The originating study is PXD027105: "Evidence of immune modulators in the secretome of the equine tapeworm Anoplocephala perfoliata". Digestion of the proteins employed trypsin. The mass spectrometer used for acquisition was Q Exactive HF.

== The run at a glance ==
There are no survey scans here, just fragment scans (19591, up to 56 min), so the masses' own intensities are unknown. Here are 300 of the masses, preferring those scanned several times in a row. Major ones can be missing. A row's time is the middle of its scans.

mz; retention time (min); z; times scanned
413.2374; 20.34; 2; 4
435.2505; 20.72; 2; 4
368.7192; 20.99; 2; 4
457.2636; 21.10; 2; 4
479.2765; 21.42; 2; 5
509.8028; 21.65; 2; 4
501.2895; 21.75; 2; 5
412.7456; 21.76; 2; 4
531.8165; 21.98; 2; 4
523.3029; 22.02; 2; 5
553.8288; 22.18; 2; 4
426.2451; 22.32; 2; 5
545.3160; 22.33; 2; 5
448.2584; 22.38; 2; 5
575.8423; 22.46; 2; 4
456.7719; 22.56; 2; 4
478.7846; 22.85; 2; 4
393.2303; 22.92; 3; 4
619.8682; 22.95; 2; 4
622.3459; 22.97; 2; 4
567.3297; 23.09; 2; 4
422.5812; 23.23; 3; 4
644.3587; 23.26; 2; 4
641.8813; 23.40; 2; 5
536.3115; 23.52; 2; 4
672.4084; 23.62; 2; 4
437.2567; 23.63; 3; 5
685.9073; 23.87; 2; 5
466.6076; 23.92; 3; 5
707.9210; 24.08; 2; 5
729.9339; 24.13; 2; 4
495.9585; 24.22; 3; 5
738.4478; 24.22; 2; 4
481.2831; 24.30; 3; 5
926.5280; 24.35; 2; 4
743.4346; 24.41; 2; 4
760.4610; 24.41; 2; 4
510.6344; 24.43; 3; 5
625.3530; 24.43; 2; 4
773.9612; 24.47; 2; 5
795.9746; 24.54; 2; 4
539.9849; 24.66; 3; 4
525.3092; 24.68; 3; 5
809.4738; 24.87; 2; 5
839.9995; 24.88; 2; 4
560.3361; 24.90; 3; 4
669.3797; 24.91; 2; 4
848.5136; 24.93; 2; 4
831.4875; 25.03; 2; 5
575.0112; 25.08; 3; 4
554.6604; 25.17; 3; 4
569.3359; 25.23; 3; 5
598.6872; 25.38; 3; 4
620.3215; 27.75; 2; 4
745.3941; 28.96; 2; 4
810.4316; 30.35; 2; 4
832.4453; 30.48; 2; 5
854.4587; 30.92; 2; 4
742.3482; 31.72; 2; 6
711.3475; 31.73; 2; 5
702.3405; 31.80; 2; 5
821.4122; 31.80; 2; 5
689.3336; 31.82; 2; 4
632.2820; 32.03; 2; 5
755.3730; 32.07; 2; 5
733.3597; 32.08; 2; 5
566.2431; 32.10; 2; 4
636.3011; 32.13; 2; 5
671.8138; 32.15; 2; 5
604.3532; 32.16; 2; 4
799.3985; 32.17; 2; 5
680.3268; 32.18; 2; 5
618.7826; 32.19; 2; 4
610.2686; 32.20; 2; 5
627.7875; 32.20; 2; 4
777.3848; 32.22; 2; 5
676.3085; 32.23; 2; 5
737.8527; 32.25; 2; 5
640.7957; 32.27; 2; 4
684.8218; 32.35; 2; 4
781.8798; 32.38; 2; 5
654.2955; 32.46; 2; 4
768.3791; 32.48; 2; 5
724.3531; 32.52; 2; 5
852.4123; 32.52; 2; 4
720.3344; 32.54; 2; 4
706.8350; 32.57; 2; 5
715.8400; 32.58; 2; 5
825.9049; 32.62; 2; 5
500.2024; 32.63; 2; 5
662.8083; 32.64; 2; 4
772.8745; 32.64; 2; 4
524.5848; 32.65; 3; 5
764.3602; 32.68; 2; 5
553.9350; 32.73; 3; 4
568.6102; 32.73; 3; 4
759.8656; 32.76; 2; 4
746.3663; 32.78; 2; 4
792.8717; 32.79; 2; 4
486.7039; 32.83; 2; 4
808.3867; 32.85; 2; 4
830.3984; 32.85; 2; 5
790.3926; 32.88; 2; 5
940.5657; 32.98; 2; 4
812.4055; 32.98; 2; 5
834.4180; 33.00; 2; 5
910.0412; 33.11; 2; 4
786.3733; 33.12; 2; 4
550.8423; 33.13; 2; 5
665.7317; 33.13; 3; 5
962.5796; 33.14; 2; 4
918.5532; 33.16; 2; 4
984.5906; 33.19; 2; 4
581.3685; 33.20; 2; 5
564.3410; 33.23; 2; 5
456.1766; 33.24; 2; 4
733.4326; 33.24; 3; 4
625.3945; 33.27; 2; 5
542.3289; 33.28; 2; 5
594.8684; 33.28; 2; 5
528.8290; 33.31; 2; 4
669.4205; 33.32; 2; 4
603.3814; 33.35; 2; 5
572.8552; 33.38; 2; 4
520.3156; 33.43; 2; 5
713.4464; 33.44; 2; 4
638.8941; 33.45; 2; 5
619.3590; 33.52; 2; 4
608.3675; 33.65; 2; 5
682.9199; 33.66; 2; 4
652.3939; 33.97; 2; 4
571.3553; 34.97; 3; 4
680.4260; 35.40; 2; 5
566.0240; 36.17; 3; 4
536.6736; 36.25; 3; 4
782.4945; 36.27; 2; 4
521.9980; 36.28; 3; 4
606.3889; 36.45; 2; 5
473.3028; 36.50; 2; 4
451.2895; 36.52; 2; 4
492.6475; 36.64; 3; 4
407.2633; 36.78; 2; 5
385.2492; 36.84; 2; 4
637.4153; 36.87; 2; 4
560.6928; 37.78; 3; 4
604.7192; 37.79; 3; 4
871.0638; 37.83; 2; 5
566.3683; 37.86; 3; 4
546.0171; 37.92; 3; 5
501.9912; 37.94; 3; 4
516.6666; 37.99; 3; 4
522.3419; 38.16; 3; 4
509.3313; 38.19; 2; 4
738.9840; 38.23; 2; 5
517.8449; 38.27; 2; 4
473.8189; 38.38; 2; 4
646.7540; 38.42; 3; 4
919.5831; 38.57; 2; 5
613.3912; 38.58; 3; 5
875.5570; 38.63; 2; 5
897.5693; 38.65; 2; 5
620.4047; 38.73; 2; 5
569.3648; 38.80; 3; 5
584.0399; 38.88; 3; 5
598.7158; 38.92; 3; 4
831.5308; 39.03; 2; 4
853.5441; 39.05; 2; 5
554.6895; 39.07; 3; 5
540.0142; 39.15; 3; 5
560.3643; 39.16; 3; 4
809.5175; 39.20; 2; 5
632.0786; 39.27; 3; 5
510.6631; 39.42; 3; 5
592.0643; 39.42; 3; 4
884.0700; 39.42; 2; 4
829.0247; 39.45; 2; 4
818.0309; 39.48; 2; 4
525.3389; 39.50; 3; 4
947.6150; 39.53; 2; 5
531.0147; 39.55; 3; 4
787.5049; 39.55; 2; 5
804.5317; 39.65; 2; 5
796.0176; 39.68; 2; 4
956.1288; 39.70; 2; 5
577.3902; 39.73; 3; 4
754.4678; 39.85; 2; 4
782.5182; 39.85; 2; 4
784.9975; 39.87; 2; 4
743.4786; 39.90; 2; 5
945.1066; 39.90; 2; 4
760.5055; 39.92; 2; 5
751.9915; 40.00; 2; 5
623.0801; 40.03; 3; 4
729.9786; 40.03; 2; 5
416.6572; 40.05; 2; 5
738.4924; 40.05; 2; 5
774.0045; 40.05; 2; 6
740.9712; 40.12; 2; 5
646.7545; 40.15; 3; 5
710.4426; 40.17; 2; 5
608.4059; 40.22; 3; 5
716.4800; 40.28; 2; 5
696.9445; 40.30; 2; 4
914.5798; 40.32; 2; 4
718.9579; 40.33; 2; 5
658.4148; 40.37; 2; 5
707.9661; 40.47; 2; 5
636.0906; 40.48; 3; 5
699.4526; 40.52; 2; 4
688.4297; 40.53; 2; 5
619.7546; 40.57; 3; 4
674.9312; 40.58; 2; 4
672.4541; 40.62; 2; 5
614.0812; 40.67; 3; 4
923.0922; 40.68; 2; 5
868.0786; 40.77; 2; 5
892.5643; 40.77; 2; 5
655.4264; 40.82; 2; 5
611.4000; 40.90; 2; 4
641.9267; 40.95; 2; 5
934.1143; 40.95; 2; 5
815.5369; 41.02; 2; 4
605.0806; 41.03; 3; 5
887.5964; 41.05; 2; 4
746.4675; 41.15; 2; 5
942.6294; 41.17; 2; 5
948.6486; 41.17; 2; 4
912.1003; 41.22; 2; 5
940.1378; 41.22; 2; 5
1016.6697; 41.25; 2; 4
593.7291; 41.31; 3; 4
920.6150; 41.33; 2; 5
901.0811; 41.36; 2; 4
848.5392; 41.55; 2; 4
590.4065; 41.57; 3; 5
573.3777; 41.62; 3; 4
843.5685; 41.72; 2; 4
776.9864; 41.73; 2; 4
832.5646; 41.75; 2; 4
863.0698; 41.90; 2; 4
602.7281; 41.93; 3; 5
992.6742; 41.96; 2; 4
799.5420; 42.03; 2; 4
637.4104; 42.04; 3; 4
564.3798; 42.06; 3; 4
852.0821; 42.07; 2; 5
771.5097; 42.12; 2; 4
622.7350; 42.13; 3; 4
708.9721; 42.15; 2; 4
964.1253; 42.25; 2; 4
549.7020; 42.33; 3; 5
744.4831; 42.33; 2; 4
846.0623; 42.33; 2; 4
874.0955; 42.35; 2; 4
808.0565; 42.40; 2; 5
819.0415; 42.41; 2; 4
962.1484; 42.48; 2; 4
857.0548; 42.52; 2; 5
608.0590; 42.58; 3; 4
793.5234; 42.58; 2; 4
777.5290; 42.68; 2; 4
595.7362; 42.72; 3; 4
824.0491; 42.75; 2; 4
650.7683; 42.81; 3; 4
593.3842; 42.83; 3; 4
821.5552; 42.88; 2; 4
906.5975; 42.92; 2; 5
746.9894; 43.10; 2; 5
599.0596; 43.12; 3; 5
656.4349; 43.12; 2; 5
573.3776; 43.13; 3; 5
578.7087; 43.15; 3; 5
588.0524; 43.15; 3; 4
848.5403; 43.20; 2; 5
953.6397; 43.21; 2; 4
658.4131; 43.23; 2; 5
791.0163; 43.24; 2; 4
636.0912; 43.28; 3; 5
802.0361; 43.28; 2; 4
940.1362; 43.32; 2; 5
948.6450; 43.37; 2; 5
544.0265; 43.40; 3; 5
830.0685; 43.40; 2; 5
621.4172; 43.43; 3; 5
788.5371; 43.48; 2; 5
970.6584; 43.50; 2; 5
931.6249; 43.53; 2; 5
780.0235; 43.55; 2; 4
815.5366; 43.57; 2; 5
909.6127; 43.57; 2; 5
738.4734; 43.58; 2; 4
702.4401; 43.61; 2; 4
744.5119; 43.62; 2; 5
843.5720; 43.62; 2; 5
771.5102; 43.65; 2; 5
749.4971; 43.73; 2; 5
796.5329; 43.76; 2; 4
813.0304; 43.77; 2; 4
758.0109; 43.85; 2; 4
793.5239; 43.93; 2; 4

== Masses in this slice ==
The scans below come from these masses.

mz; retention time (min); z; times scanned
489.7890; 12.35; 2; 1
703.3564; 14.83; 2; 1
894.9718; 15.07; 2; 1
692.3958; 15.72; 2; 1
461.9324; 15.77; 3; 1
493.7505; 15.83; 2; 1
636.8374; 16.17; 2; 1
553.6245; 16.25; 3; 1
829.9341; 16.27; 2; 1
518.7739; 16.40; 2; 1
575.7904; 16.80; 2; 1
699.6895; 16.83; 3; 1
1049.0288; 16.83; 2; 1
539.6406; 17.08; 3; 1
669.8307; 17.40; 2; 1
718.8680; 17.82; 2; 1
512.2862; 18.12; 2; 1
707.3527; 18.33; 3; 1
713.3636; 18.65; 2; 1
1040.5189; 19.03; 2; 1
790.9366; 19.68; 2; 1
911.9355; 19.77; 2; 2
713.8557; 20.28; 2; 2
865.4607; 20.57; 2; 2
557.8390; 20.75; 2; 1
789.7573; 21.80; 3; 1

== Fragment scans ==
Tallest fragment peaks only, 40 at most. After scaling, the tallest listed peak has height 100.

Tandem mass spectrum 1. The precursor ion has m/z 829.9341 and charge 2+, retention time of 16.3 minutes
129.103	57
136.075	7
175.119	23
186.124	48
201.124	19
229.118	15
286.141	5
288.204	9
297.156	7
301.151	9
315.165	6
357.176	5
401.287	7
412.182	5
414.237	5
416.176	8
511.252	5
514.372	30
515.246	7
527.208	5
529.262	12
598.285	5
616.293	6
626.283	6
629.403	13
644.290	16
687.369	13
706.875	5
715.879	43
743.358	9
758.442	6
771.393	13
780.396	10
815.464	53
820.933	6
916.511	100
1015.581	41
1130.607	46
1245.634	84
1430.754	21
Matched peaks: 175.119 = y1, 186.124 = int. GK, 201.124 = a2, 229.118 = b2, 286.141 = b3, 288.204 = y2, 297.156 = int. EGK-H2O, 301.151 = int. GKD, 315.165 = int. EGK, 401.287 = y3, 414.237 = b4, 416.176 = int. GKDD, 511.252 = b5-H2O, 514.372 = y4, 529.262 = b5, 616.293 = a6, 626.283 = b6-H2O, 629.403 = y5, 644.290 = b6, 687.369 = y12 2+, 706.875 = y13-H2O 2+, 715.879 = y13 2+, 743.358 = b7, 758.442 = y6, 771.393 = y14-H2O 2+, 780.396 = y14 2+, 815.464 = y7, 820.933 = prec-H2O 2+, 916.511 = y8, 1015.581 = y9, 1130.607 = y10, 1245.634 = y11, 1430.754 = y13
First choice: VEGKDDVTGEDLIIR (prob. 99%)

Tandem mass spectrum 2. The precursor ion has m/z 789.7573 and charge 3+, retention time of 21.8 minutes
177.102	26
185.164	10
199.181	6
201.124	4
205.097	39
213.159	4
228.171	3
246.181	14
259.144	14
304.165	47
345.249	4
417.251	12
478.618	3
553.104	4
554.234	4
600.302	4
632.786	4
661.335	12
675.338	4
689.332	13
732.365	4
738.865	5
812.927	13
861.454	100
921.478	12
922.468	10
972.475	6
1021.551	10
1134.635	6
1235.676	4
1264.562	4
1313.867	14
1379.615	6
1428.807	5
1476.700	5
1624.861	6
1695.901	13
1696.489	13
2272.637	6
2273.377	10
Matched peaks: 177.102 = a2, 185.164 = int. VL-CO, 205.097 = b2, 213.159 = int. VL, 228.171 = y2-H2O, 246.181 = y2, 304.165 = b3, 345.249 = y3, 417.251 = b4, 600.302 = int. PPYEL, 812.927 = y13 2+, 861.454 = y14 2+, 1235.676 = y10, 1624.861 = y13
First choice: GFVLIDPPYELKEDYELVVK with an M+1 precursor (prob. 90%)

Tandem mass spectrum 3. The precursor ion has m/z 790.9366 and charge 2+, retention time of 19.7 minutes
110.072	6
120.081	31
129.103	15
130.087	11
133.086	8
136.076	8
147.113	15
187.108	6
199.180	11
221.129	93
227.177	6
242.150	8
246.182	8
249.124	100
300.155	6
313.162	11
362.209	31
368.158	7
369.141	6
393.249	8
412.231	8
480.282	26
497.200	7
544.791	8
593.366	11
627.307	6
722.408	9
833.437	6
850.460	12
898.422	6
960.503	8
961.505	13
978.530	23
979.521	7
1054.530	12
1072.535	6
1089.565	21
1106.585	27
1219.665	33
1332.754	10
Matched peaks: 120.081 = imm. F, 129.103 = y1-H2O, 130.087 = y1-NH3, 147.113 = y1, 199.180 = int. IL-CO, 221.129 = a2, 227.177 = int. IL, 242.150 = int. LQ, 246.182 = y2, 249.124 = b2, 362.209 = b3, 393.249 = y3, 480.282 = y4, 544.791 = y9-H2O 2+, 593.366 = y5, 722.408 = y6, 833.437 = y7-NH3, 850.460 = y7, 961.505 = y8-NH3, 978.530 = y8, 1089.565 = y9-NH3, 1106.585 = y9, 1219.665 = y10, 1332.754 = y11
First choice: TFILQQQEISFVK (prob. 99%)

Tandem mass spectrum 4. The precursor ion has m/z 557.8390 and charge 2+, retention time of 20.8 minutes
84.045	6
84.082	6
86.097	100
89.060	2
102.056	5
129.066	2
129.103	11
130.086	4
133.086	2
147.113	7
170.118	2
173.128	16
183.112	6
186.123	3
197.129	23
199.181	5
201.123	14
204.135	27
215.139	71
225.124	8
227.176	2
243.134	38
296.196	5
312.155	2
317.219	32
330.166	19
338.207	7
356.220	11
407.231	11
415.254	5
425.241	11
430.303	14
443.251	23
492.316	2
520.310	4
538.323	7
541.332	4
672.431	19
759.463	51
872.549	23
Matched peaks: 84.045 = imm. E-H2O, 84.082 = imm. K-NH3, 86.097 = imm. L/I, 102.056 = a1, 129.103 = y1-H2O, 130.086 = y1-NH3, 147.113 = y1, 173.128 = int. LS-CO, 183.112 = int. LS-H2O, 186.123 = y2-H2O, 199.181 = int. LL-CO, 201.123 = int. LS, 204.135 = y2, 215.139 = a2, 225.124 = b2-H2O, 227.176 = int. LL, 243.134 = b2, 312.155 = int. SLE-H2O, 317.219 = y3, 330.166 = int. SLE, 338.207 = b3-H2O, 356.220 = b3, 415.254 = a4, 425.241 = b4-H2O, 430.303 = y4, 443.251 = b4, 538.323 = b5-H2O, 541.332 = y5-H2O, 672.431 = y6, 759.463 = y7, 872.549 = y8
First choice: ELLSLEILGK (prob. 99%)

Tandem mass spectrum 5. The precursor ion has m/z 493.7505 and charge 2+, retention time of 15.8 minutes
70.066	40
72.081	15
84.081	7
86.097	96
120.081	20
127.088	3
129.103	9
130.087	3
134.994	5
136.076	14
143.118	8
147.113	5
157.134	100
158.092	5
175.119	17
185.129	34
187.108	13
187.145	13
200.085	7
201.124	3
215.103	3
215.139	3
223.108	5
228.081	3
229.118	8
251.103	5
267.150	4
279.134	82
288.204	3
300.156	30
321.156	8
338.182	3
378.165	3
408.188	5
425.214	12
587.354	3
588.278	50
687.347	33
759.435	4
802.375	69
Matched peaks: 72.081 = imm. V, 86.097 = imm. L/I, 136.076 = imm. Y, 157.134 = a2, 158.092 = y1-NH3, 175.119 = y1, 185.129 = b2, 187.108 = int. DV-CO, 201.124 = int. LD-CO, 215.103 = int. DV, 223.108 = int. YS-CO, 229.118 = int. LD, 251.103 = int. YS, 300.156 = b3, 321.156 = y2-NH3, 338.182 = y2, 378.165 = int. DVY, 408.188 = y3-NH3, 425.214 = y3, 588.278 = y4, 687.347 = y5, 802.375 = y6
First choice: ALDVYSYR (prob. 99%)

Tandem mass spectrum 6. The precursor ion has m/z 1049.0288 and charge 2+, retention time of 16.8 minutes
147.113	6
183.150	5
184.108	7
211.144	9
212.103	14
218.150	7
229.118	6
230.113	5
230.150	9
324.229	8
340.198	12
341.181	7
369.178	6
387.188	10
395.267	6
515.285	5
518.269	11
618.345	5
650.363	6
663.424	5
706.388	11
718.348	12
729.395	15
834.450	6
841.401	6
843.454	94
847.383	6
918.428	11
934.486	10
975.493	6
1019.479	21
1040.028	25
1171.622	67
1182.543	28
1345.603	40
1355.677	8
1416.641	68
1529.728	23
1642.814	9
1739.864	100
Matched peaks: 183.150 = int. PL-CO, 211.144 = int. PL, 212.103 = b2-H2O, 230.113 = b2, 230.150 = int. TK, 324.229 = int. PLI, 340.198 = b3-H2O, 341.181 = b3-NH3, 395.267 = int. PLIA, 518.269 = y5, 663.424 = b6-H2O, 718.348 = y7, 918.428 = y9, 934.486 = y17 2+, 1019.479 = y10, 1040.028 = prec-H2O 2+, 1182.543 = y11, 1345.603 = y12, 1416.641 = y13, 1529.728 = y14, 1642.814 = y15, 1739.864 = y16
First choice: QTKPLIAYYTAEAEAGNTR (prob. 99%)

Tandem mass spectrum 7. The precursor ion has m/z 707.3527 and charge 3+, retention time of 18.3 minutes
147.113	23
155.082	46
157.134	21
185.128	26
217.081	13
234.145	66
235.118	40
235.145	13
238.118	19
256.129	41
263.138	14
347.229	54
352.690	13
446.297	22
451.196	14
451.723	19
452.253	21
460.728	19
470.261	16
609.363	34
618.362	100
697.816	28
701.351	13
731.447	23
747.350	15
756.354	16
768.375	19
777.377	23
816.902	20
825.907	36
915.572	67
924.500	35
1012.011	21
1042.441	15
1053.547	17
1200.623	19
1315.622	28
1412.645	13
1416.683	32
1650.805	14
Matched peaks: 147.113 = y1, 155.082 = b2, 217.081 = int. TD, 234.145 = y2, 235.118 = int. PH, 235.145 = int. VY-CO, 238.118 = b3-H2O, 256.129 = b3, 263.138 = int. VY, 347.229 = y3, 352.690 = b7 2+, 446.297 = y4, 451.196 = int. PHTD, 451.723 = b9-H2O 2+, 452.253 = b5-H2O, 460.728 = b9 2+, 470.261 = b5, 609.363 = y5, 697.816 = b13-H2O 2+, 701.351 = prec-H2O 3+, 747.350 = b14-H2O 2+, 756.354 = b14 2+, 768.375 = y13-H2O 2+, 777.377 = y13 2+, 816.902 = y14-H2O 2+, 825.907 = y14 2+, 924.500 = y8, 1012.011 = y18 2+, 1053.547 = y9, 1200.623 = y10, 1412.645 = b13, 1416.683 = y12, 1650.805 = y14
First choice: PGTITPHTDFESEVYVLSK (prob. 99%)

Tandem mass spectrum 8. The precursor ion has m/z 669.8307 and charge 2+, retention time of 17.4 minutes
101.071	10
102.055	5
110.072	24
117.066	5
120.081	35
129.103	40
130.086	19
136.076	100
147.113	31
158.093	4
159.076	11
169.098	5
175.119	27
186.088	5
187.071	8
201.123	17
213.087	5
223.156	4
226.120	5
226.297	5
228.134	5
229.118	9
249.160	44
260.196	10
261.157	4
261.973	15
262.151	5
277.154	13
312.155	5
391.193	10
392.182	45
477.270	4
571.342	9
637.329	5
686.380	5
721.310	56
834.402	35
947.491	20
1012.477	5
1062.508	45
Matched peaks: 102.055 = imm. E, 136.076 = imm. Y, 158.093 = y1-NH3, 175.119 = y1, 201.123 = int. IS, 229.118 = int. LD, 249.160 = a2, 262.151 = y2, 277.154 = b2, 391.193 = y3, 392.182 = b3, 721.310 = y6, 834.402 = y7, 1062.508 = y9
First choice: YLDLISNEESR (prob. 99%)

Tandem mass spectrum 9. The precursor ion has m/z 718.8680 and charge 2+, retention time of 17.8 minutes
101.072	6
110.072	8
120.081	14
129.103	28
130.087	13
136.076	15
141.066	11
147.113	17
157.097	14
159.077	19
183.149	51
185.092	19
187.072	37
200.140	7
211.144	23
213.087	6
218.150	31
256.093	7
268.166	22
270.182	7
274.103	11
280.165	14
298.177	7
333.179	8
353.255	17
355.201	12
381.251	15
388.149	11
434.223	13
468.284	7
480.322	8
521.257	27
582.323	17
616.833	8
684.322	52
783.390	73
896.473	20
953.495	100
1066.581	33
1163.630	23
Matched peaks: 129.103 = y1-H2O, 130.087 = y1-NH3, 136.076 = imm. Y, 147.113 = y1, 157.097 = int. SP-CO, 159.077 = a2, 183.149 = int. PL-CO, 185.092 = int. SP, 187.072 = b2, 200.140 = y2-H2O, 211.144 = int. PL, 218.150 = y2, 256.093 = b3-H2O, 268.166 = int. PLG, 270.182 = int. GIV, 274.103 = b3, 280.165 = int. SPL-H2O, 298.177 = int. SPL, 333.179 = y3, 355.201 = int. SPLG, 381.251 = int. PLGI, 434.223 = y4, 480.322 = int. PLGIV, 521.257 = y5, 582.323 = y11 2+, 616.833 = y12-H2O 2+, 684.322 = y6, 783.390 = y7, 896.473 = y8, 953.495 = y9, 1066.581 = y10, 1163.630 = y11
First choice: GESPLGIVYSTDAK (prob. 99%)

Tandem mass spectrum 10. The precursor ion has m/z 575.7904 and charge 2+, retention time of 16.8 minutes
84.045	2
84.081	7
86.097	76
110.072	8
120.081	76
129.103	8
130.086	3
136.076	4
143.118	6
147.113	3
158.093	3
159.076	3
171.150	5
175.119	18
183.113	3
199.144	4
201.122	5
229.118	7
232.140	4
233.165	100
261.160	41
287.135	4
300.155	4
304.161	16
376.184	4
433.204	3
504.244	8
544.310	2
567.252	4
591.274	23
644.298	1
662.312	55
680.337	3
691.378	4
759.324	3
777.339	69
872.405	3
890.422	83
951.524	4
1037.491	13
Matched peaks: 84.045 = imm. E-H2O, 86.097 = imm. L/I, 120.081 = imm. F, 158.093 = y1-NH3, 159.076 = int. AS, 175.119 = y1, 201.122 = int. LD-CO, 229.118 = int. LD, 233.165 = a2, 261.160 = b2, 287.135 = y2-NH3, 300.155 = int. LDA, 304.161 = y2, 376.184 = int. FLD, 433.204 = y3, 504.244 = y4, 591.274 = y5, 644.298 = y6-H2O, 662.312 = y6, 759.324 = y7-H2O, 777.339 = y7, 872.405 = y8-H2O, 890.422 = y8, 1037.491 = y9
First choice: LFLDASAEER (prob. 99%)

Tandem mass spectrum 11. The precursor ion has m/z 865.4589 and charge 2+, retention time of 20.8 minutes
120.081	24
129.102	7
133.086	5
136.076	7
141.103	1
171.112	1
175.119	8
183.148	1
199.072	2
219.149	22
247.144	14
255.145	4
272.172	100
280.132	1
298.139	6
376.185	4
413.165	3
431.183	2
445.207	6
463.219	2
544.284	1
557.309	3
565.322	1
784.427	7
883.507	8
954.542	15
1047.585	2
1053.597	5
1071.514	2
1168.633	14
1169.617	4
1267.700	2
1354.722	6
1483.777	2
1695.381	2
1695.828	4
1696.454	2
Matched peaks: 120.081 = imm. F, 171.112 = int. VA, 175.119 = y1, 219.149 = a2, 247.144 = b2, 255.145 = y2-NH3, 272.172 = y2, 376.185 = b3, 445.207 = b4-H2O, 463.219 = b4, 544.284 = b5-H2O, 557.309 = y5, 784.427 = y7, 883.507 = y8, 954.542 = y9, 1053.597 = y10, 1168.633 = y11, 1267.700 = y12, 1354.722 = y13, 1483.777 = y14
First choice: FVESVDVAVNLGIDPR (prob. 99%)

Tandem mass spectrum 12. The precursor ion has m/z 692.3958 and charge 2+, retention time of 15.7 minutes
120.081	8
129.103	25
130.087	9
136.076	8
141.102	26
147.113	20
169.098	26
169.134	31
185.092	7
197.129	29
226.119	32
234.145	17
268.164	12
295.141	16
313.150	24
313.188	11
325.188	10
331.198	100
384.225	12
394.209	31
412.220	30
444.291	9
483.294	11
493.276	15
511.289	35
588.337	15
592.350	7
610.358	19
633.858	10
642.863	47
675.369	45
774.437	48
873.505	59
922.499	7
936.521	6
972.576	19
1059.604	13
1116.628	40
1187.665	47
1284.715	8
Matched peaks: 129.103 = y1-H2O, 130.087 = y1-NH3, 141.102 = int. PA-CO, 147.113 = y1, 169.098 = int. PA, 169.134 = a2, 185.092 = int. PS, 197.129 = b2, 226.119 = int. PAG, 234.145 = y2, 268.164 = b3, 313.150 = int. PAGS, 313.188 = y3-H2O, 325.188 = b4, 331.198 = y3, 384.225 = a5, 394.209 = b5-H2O, 412.220 = b5, 483.294 = a6, 493.276 = b6-H2O, 511.289 = b6, 588.337 = y6, 592.350 = b7-H2O, 610.358 = b7, 633.858 = y14-H2O 2+, 642.863 = y14 2+, 675.369 = y7, 774.437 = y8, 873.505 = y9, 922.499 = b11-H2O, 972.576 = y10, 1059.604 = y11, 1116.628 = y12, 1187.665 = y13, 1284.715 = y14
First choice: VPAGSVVVSGSLPSK (prob. 99%)

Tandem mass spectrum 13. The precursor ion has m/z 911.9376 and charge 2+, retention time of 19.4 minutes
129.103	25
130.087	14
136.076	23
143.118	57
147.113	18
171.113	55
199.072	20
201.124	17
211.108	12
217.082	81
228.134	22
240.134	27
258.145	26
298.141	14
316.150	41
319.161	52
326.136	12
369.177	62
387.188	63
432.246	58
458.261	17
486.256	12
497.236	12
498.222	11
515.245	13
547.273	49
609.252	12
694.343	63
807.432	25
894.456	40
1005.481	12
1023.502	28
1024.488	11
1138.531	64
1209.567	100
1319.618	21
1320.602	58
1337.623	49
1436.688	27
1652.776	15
Matched peaks: 129.103 = y1-H2O, 130.087 = y1-NH3, 143.118 = a2, 147.113 = y1, 171.113 = b2, 199.072 = int. SE-H2O, 201.124 = int. SI, 217.082 = int. SE, 228.134 = int. VQ, 240.134 = b3-H2O, 258.145 = b3, 298.141 = int. VSE-H2O, 316.150 = int. VSE, 319.161 = y3, 369.177 = b4-H2O, 387.188 = b4, 432.246 = y4, 458.261 = a5, 486.256 = b5, 547.273 = y5, 694.343 = y6, 807.432 = y7, 894.456 = y8, 1005.481 = y9-H2O, 1023.502 = y9, 1138.531 = y10, 1209.567 = y11, 1319.618 = y12-H2O, 1320.602 = y12-NH3, 1337.623 = y12, 1436.688 = y13, 1652.776 = y15
First choice: AVSEVQADESIFDIGDK (prob. 99%)

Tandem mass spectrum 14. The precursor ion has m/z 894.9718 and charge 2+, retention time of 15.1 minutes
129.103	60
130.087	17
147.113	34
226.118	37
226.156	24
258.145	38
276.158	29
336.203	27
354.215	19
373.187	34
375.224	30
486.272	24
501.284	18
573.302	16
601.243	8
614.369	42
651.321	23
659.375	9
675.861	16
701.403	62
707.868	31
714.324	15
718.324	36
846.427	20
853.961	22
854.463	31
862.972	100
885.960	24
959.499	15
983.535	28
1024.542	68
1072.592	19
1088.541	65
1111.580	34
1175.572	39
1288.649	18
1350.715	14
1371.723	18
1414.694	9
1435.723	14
Matched peaks: 129.103 = y1-H2O, 130.087 = y1-NH3, 147.113 = y1, 226.118 = int. PQ, 226.156 = b2, 258.145 = y2-H2O, 276.158 = y2, 336.203 = b3-H2O, 354.215 = b3, 373.187 = int. PQF, 375.224 = y3, 486.272 = int. PQFL, 501.284 = b4, 573.302 = int. PQFLS, 601.243 = int. PGQM(ox)GN, 614.369 = b5, 651.321 = b12 2+, 659.375 = y6, 701.403 = b6, 707.868 = b13 2+, 862.972 = prec-CH4SO 2+, 885.960 = prec-H2O 2+, 983.535 = b9, 1024.542 = y10-CH4SO, 1088.541 = y10, 1111.580 = y11-CH4SO, 1175.572 = y11, 1288.649 = y12, 1350.715 = b13-CH4SO, 1371.723 = y13-CH4SO, 1414.694 = b13, 1435.723 = y13
First choice: KPQFLSPGQM(ox)GNIVEK (prob. 98%)

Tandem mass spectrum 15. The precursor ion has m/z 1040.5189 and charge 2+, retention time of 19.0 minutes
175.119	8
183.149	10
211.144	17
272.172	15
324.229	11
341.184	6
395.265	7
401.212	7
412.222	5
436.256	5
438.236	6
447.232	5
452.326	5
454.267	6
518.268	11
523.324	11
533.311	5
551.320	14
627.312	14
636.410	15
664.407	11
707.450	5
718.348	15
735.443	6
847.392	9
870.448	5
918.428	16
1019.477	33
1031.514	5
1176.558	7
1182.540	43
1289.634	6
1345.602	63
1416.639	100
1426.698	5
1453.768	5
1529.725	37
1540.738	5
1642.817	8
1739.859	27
Compared with scan 6, this peptide measures about 17.02 Da lighter. Recurring here: scan 6's y9, y10, y11, y12, y13, y14, y15 and y16.
Matched peaks: 175.119 = y1, 183.149 = int. PL-CO, 211.144 = int. PL, 324.229 = int. PLI, 341.184 = b3, 395.265 = int. PLIA, 438.236 = b4, 447.232 = y4, 452.326 = int. KPLI, 518.268 = y5, 523.324 = a5, 533.311 = b5-H2O, 551.320 = b5, 636.410 = a6, 664.407 = b6, 707.450 = a7, 718.348 = y7, 735.443 = b7, 847.392 = y8, 918.428 = y9, 1019.477 = y10, 1031.514 = prec-H2O 2+, 1182.540 = y11, 1345.602 = y12, 1416.639 = y13, 1529.725 = y14, 1642.817 = y15, 1739.859 = y16
First choice: (pyro)-QTKPLIAYYTAEAEAGNTR (prob. 99%)

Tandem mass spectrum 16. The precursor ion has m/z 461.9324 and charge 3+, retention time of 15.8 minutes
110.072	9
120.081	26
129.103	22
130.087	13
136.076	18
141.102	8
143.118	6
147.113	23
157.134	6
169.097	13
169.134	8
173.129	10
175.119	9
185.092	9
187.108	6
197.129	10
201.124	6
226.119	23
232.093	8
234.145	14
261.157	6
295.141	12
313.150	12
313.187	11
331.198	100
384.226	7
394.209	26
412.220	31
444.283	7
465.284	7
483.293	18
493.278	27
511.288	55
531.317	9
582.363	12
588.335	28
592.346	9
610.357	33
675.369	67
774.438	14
Same neutral mass as scan 12, at another charge and at about the same time. Recurring here: that scan's b6, b7, y1, y2, y3, y6, y7 and y8.
Matched peaks: 129.103 = y1-H2O, 130.087 = y1-NH3, 141.102 = int. PA-CO, 147.113 = y1, 169.097 = int. PA, 169.134 = a2, 173.129 = int. SL-CO, 185.092 = int. PS, 187.108 = int. SV, 197.129 = b2, 201.124 = int. SL, 226.119 = int. PAG, 232.093 = int. SGS, 234.145 = y2, 313.150 = int. PAGS, 313.187 = y3-H2O, 331.198 = y3, 384.226 = a5, 394.209 = b5-H2O, 412.220 = b5, 444.283 = y4, 483.293 = a6, 493.278 = b6-H2O, 511.288 = b6, 531.317 = y5, 582.363 = a7, 588.335 = y6, 592.346 = b7-H2O, 610.357 = b7, 675.369 = y7, 774.438 = y8
First choice: VPAGSVVVSGSLPSK (prob. 99%)

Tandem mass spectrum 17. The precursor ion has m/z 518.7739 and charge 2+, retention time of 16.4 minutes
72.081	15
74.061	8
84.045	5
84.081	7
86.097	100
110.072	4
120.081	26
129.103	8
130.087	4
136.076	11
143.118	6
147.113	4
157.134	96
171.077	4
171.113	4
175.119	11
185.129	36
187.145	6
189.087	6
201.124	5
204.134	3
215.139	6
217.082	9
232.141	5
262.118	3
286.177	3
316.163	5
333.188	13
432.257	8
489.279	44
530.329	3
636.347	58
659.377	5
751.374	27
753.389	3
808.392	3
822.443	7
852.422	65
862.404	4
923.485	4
Matched peaks: 72.081 = imm. V, 74.061 = imm. T, 86.097 = imm. L/I, 120.081 = imm. F, 157.134 = a2, 175.119 = y1, 185.129 = b2, 187.145 = int. IT-CO, 189.087 = int. TD-CO, 201.124 = int. VT, 215.139 = int. IT, 217.082 = int. TD, 232.141 = y2, 286.177 = b3, 316.163 = y3-NH3, 333.188 = y3, 432.257 = y4, 489.279 = y5, 636.347 = y6, 751.374 = y7, 852.422 = y8
First choice: AITDFGVTGR (prob. 99%)

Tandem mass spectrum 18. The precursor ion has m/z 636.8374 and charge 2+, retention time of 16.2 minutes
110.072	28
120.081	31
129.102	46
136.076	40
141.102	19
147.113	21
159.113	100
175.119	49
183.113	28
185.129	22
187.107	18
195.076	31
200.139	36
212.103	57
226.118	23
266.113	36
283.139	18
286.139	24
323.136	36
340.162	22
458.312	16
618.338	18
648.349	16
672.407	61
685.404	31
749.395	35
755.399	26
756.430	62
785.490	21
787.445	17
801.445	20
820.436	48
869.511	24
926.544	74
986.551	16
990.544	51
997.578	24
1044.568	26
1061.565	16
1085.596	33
Matched peaks: 175.119 = y1, 195.076 = b2-NH3, 212.103 = b2, 226.118 = int. PAG, 266.113 = b3-NH3, 283.139 = b3, 323.136 = b4-NH3, 340.162 = b4, 648.349 = y5, 685.404 = y6-CH4SO, 749.395 = y6, 820.436 = y7, 926.544 = y9-CH4SO, 990.544 = y9, 997.578 = y10-CH4SO, 1044.568 = y10-NH3, 1061.565 = y10
First choice: NPAGLATLM(ox)VNR (prob. 99%)

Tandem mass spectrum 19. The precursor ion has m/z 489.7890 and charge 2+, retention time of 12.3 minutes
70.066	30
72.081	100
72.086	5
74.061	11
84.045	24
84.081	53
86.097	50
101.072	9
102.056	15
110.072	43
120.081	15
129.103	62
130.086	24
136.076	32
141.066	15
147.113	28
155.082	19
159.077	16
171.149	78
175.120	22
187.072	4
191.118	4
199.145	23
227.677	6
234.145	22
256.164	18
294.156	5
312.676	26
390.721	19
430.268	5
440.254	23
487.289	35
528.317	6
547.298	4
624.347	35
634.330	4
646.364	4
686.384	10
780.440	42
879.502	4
Matched peaks: 70.066 = imm. P, 72.081 = imm. V, 84.081 = imm. K-NH3, 110.072 = imm. H, 129.103 = y1-H2O, 130.086 = y1-NH3, 147.113 = y1, 155.082 = int. GP, 171.149 = a2, 199.145 = b2, 234.145 = y2, 256.164 = b3, 294.156 = int. GVH, 312.676 = y6 2+, 390.721 = y8 2+, 430.268 = y4, 440.254 = y9 2+, 487.289 = y5, 624.347 = y6, 646.364 = b7, 780.440 = y8, 879.502 = y9
First choice: VVGVHGPVSK (prob. 99%)

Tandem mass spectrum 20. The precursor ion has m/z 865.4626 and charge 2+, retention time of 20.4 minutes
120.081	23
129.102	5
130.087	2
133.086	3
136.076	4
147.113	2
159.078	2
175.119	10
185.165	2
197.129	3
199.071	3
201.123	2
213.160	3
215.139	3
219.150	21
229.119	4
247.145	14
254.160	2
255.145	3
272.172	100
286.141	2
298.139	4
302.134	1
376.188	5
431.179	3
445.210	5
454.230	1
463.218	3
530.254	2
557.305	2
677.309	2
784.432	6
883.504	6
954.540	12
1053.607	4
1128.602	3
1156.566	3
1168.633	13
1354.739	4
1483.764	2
The same precursor as scan 11 and at about the same time. Recurring here: that scan's y5, y7, y8, y9, y10, y11, y13 and y14.
Matched peaks: 120.081 = imm. F, 175.119 = y1, 201.123 = int. VE-CO, 219.150 = a2, 229.119 = int. VE, 247.145 = b2, 254.160 = y2-H2O, 255.145 = y2-NH3, 272.172 = y2, 286.141 = int. DVA, 302.134 = int. SVD, 376.188 = b3, 431.179 = int. ESVD, 445.210 = b4-H2O, 463.218 = b4, 557.305 = y5, 677.309 = b6, 784.432 = y7, 883.504 = y8, 954.540 = y9, 1053.607 = y10, 1168.633 = y11, 1354.739 = y13, 1483.764 = y14
First choice: FVESVDVAVNLGIDPR (prob. 99%)

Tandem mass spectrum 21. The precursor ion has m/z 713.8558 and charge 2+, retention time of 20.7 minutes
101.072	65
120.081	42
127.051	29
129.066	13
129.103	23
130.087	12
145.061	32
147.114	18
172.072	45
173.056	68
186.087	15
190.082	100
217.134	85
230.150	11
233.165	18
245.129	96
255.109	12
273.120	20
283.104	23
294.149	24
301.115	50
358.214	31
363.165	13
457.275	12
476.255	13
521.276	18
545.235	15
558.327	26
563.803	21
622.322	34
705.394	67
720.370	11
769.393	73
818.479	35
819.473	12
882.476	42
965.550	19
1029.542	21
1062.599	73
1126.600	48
Matched peaks: 101.072 = imm. Q, 120.081 = imm. F, 129.103 = y1-H2O, 130.087 = y1-NH3, 145.061 = a2, 147.114 = y1, 173.056 = b2, 186.087 = int. GQ, 217.134 = int. PF-CO, 230.150 = y2-CH4SO, 245.129 = int. PF, 273.120 = a3, 283.104 = b3-H2O, 294.149 = y2, 301.115 = b3, 358.214 = int. PFI, 363.165 = int. FTN, 457.275 = y4-CH4SO, 476.255 = int. IFTN, 521.276 = y4, 545.235 = b5, 558.327 = y5-CH4SO, 563.803 = y9 2+, 622.322 = y5, 705.394 = y6-CH4SO, 720.370 = int. PFIFTN, 769.393 = y6, 818.479 = y7-CH4SO, 882.476 = y7, 965.550 = y8-CH4SO, 1029.542 = y8, 1062.599 = y9-CH4SO, 1126.600 = y9
First choice: N(deam)GQPFIFTNLM(ox)K (prob. 80%); or NGQ(deam)PFIFTNLM(ox)K (prob. 15%)
Too few site-determining ions to place the modification firmly.

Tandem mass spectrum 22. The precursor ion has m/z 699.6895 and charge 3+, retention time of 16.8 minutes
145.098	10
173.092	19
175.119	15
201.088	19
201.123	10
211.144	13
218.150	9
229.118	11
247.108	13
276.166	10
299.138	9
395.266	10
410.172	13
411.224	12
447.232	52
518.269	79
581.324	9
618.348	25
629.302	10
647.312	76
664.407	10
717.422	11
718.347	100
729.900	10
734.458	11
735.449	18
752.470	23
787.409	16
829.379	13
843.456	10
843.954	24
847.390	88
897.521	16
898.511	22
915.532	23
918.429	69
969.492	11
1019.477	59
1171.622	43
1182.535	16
Same neutral mass as scan 6, in a different charge state and at about the same time. Recurring here: scan 6's y5, y7, y9, y10 and y11.
Matched peaks: 145.098 = int. TA-CO, 173.092 = int. TA, 175.119 = y1, 201.088 = int. AE, 211.144 = int. PL, 276.166 = y2, 395.266 = int. PLIA, 447.232 = y4, 518.269 = y5, 581.324 = b10-H2O 2+, 629.302 = y6-H2O, 647.312 = y6, 664.407 = b6-NH3, 718.347 = y7, 734.458 = b7-H2O, 752.470 = b7, 829.379 = y8-H2O, 847.390 = y8, 897.521 = b8-H2O, 898.511 = b8-NH3, 915.532 = b8, 918.429 = y9, 1019.477 = y10, 1182.535 = y11
First choice: QTKPLIAYYTAEAEAGNTR (prob. 99%)

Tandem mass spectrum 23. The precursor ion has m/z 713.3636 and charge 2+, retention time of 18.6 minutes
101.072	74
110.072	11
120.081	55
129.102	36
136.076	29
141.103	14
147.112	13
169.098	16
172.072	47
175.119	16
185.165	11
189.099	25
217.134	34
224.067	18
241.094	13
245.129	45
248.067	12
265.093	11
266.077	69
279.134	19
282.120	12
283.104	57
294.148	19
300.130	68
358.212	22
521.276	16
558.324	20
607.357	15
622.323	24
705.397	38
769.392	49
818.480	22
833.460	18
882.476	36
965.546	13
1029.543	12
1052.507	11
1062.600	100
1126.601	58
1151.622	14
Matched peaks: 101.072 = imm. Q, 120.081 = imm. F, 129.102 = y1-H2O, 147.112 = y1, 172.072 = b2, 282.120 = b3-H2O, 283.104 = b3-NH3, 294.148 = y2, 300.130 = b3, 358.212 = int. PFI, 521.276 = y4, 558.324 = y5-CH4SO, 622.323 = y5, 705.397 = y6-CH4SO, 769.392 = y6, 818.480 = y7-CH4SO, 882.476 = y7, 965.546 = y8-CH4SO, 1029.543 = y8, 1062.600 = y9-CH4SO, 1126.601 = y9
First choice: NGQPFIFTNLM(ox)K (prob. 99%)

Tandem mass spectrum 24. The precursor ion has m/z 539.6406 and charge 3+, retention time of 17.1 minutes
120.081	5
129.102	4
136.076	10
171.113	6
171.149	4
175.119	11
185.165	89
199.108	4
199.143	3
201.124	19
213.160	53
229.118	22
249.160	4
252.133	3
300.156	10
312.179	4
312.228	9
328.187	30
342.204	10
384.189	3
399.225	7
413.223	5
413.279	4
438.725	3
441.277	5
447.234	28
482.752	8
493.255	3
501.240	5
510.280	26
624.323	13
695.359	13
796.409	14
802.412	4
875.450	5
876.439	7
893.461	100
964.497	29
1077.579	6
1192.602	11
Matched peaks: 171.113 = int. PT-CO, 171.149 = int. VV-CO, 175.119 = y1, 185.165 = a2, 199.108 = int. PT, 199.143 = int. VV, 201.124 = int. ID-CO, 213.160 = b2, 229.118 = int. ID, 300.156 = int. DIA, 312.179 = y2, 312.228 = b3, 328.187 = int. VID, 342.204 = int. IDI, 384.189 = int. PTAN, 413.223 = y3, 438.725 = y8-NH3 2+, 447.234 = y8 2+, 482.752 = y9 2+, 493.255 = y4-NH3, 510.280 = y4, 624.323 = y5, 695.359 = y6, 796.409 = y7, 875.450 = y8-H2O, 876.439 = y8-NH3, 893.461 = y8, 964.497 = y9, 1077.579 = y10, 1192.602 = y11
First choice: LVVIDIAPTANPTHR (prob. 99%)

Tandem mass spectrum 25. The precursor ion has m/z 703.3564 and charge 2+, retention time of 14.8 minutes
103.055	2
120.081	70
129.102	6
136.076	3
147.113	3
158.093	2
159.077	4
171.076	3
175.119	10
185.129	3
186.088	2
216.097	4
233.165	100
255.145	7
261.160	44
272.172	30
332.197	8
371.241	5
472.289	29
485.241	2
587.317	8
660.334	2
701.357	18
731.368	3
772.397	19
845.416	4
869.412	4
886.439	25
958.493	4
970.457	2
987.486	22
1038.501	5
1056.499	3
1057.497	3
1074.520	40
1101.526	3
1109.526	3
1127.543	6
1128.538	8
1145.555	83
Matched peaks: 120.081 = imm. F, 158.093 = y1-NH3, 159.077 = int. AS, 175.119 = y1, 185.129 = int. IA, 186.088 = int. NA, 216.097 = int. TN, 233.165 = a2, 255.145 = y2-NH3, 261.160 = b2, 272.172 = y2, 332.197 = b3, 371.241 = y3, 472.289 = y4, 485.241 = y9-H2O 2+, 587.317 = y5, 701.357 = y6, 772.397 = y7, 869.412 = y8-NH3, 886.439 = y8, 970.457 = y9-NH3, 987.486 = y9, 1056.499 = y10-H2O, 1057.497 = y10-NH3, 1074.520 = y10, 1127.543 = y11-H2O, 1128.538 = y11-NH3, 1145.555 = y11
First choice: FIASTNANDTVPR (prob. 99%)

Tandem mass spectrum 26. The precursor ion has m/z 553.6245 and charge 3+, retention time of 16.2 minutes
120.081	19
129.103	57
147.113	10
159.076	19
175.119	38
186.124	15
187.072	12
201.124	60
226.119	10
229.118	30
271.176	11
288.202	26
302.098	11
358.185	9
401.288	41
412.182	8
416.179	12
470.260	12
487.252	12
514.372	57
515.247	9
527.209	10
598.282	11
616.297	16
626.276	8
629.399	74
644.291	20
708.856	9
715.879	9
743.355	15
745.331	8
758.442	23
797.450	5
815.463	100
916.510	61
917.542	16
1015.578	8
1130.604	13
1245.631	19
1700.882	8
Same neutral mass as scan 1, in a different charge state and at about the same time. The peaks in common include scan 1's y5, y6, y7, y8, y9, y10, y11 and y13 2+.
Matched peaks: 159.076 = int. TG, 175.119 = y1, 186.124 = int. GK, 187.072 = int. EG, 201.124 = a2, 229.118 = b2, 271.176 = y2-NH3, 288.202 = y2, 302.098 = int. GED, 401.288 = y3, 416.179 = int. GKDD, 514.372 = y4, 616.297 = a6, 626.276 = b6-H2O, 629.399 = y5, 644.291 = b6, 715.879 = y13 2+, 743.355 = b7, 758.442 = y6, 797.450 = y7-H2O, 815.463 = y7, 916.510 = y8, 1015.578 = y9, 1130.604 = y10, 1245.631 = y11
First choice: VEGKDDVTGEDLIIR (prob. 99%)

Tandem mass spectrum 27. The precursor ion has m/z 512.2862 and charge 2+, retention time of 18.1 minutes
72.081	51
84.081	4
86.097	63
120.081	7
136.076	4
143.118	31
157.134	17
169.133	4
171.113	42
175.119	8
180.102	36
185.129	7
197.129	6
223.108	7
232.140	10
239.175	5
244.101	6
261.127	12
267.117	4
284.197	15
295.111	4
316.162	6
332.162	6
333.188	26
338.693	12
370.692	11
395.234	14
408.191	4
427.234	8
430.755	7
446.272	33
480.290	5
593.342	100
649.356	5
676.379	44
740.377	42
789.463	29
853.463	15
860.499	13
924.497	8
Matched peaks: 72.081 = imm. V, 86.097 = imm. L/I, 120.081 = imm. F, 143.118 = a2, 157.134 = int. AL-CO, 171.113 = b2, 175.119 = y1, 185.129 = int. AL, 232.140 = y2, 261.127 = int. LM(ox), 267.117 = int. M(ox)F-CO, 284.197 = b3, 295.111 = int. M(ox)F, 316.162 = y3-NH3, 332.162 = int. ALM(ox), 333.188 = y3, 338.693 = y6-CH4SO 2+, 370.692 = y6 2+, 395.234 = y7-CH4SO 2+, 427.234 = y7 2+, 446.272 = y4, 480.290 = prec-CH4SO 2+, 593.342 = y5, 676.379 = y6-CH4SO, 740.377 = y6, 789.463 = y7-CH4SO, 853.463 = y7, 860.499 = y8-CH4SO, 924.497 = y8
First choice: VALM(ox)FLTGR (prob. 99%)

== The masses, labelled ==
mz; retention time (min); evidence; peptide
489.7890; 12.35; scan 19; VVGVHGPVSK
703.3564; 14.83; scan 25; FIASTNANDTVPR
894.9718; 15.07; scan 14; KPQFLSPGQM(ox)GNIVEK
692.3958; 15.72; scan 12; VPAGSVVVSGSLPSK
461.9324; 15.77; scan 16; VPAGSVVVSGSLPSK
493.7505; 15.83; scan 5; ALDVYSYR
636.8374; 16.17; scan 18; NPAGLATLM(ox)VNR
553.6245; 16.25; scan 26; VEGKDDVTGEDLIIR
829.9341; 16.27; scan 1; VEGKDDVTGEDLIIR
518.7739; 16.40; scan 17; AITDFGVTGR
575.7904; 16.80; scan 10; LFLDASAEER
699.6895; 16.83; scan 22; QTKPLIAYYTAEAEAGNTR
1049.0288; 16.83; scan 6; QTKPLIAYYTAEAEAGNTR
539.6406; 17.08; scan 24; LVVIDIAPTANPTHR
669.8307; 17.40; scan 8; YLDLISNEESR
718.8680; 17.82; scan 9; GESPLGIVYSTDAK
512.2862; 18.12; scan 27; VALM(ox)FLTGR
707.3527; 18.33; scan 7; PGTITPHTDFESEVYVLSK
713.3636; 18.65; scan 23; NGQPFIFTNLM(ox)K
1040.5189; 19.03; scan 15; (pyro)-QTKPLIAYYTAEAEAGNTR
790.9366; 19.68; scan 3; TFILQQQEISFVK
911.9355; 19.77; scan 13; AVSEVQADESIFDIGDK
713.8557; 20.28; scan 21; N(deam)GQPFIFTNLM(ox)K (site uncertain)
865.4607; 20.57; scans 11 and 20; FVESVDVAVNLGIDPR
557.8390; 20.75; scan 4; ELLSLEILGK
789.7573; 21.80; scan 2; GFVLIDPPYELKEDYELVVK with an M+1 precursor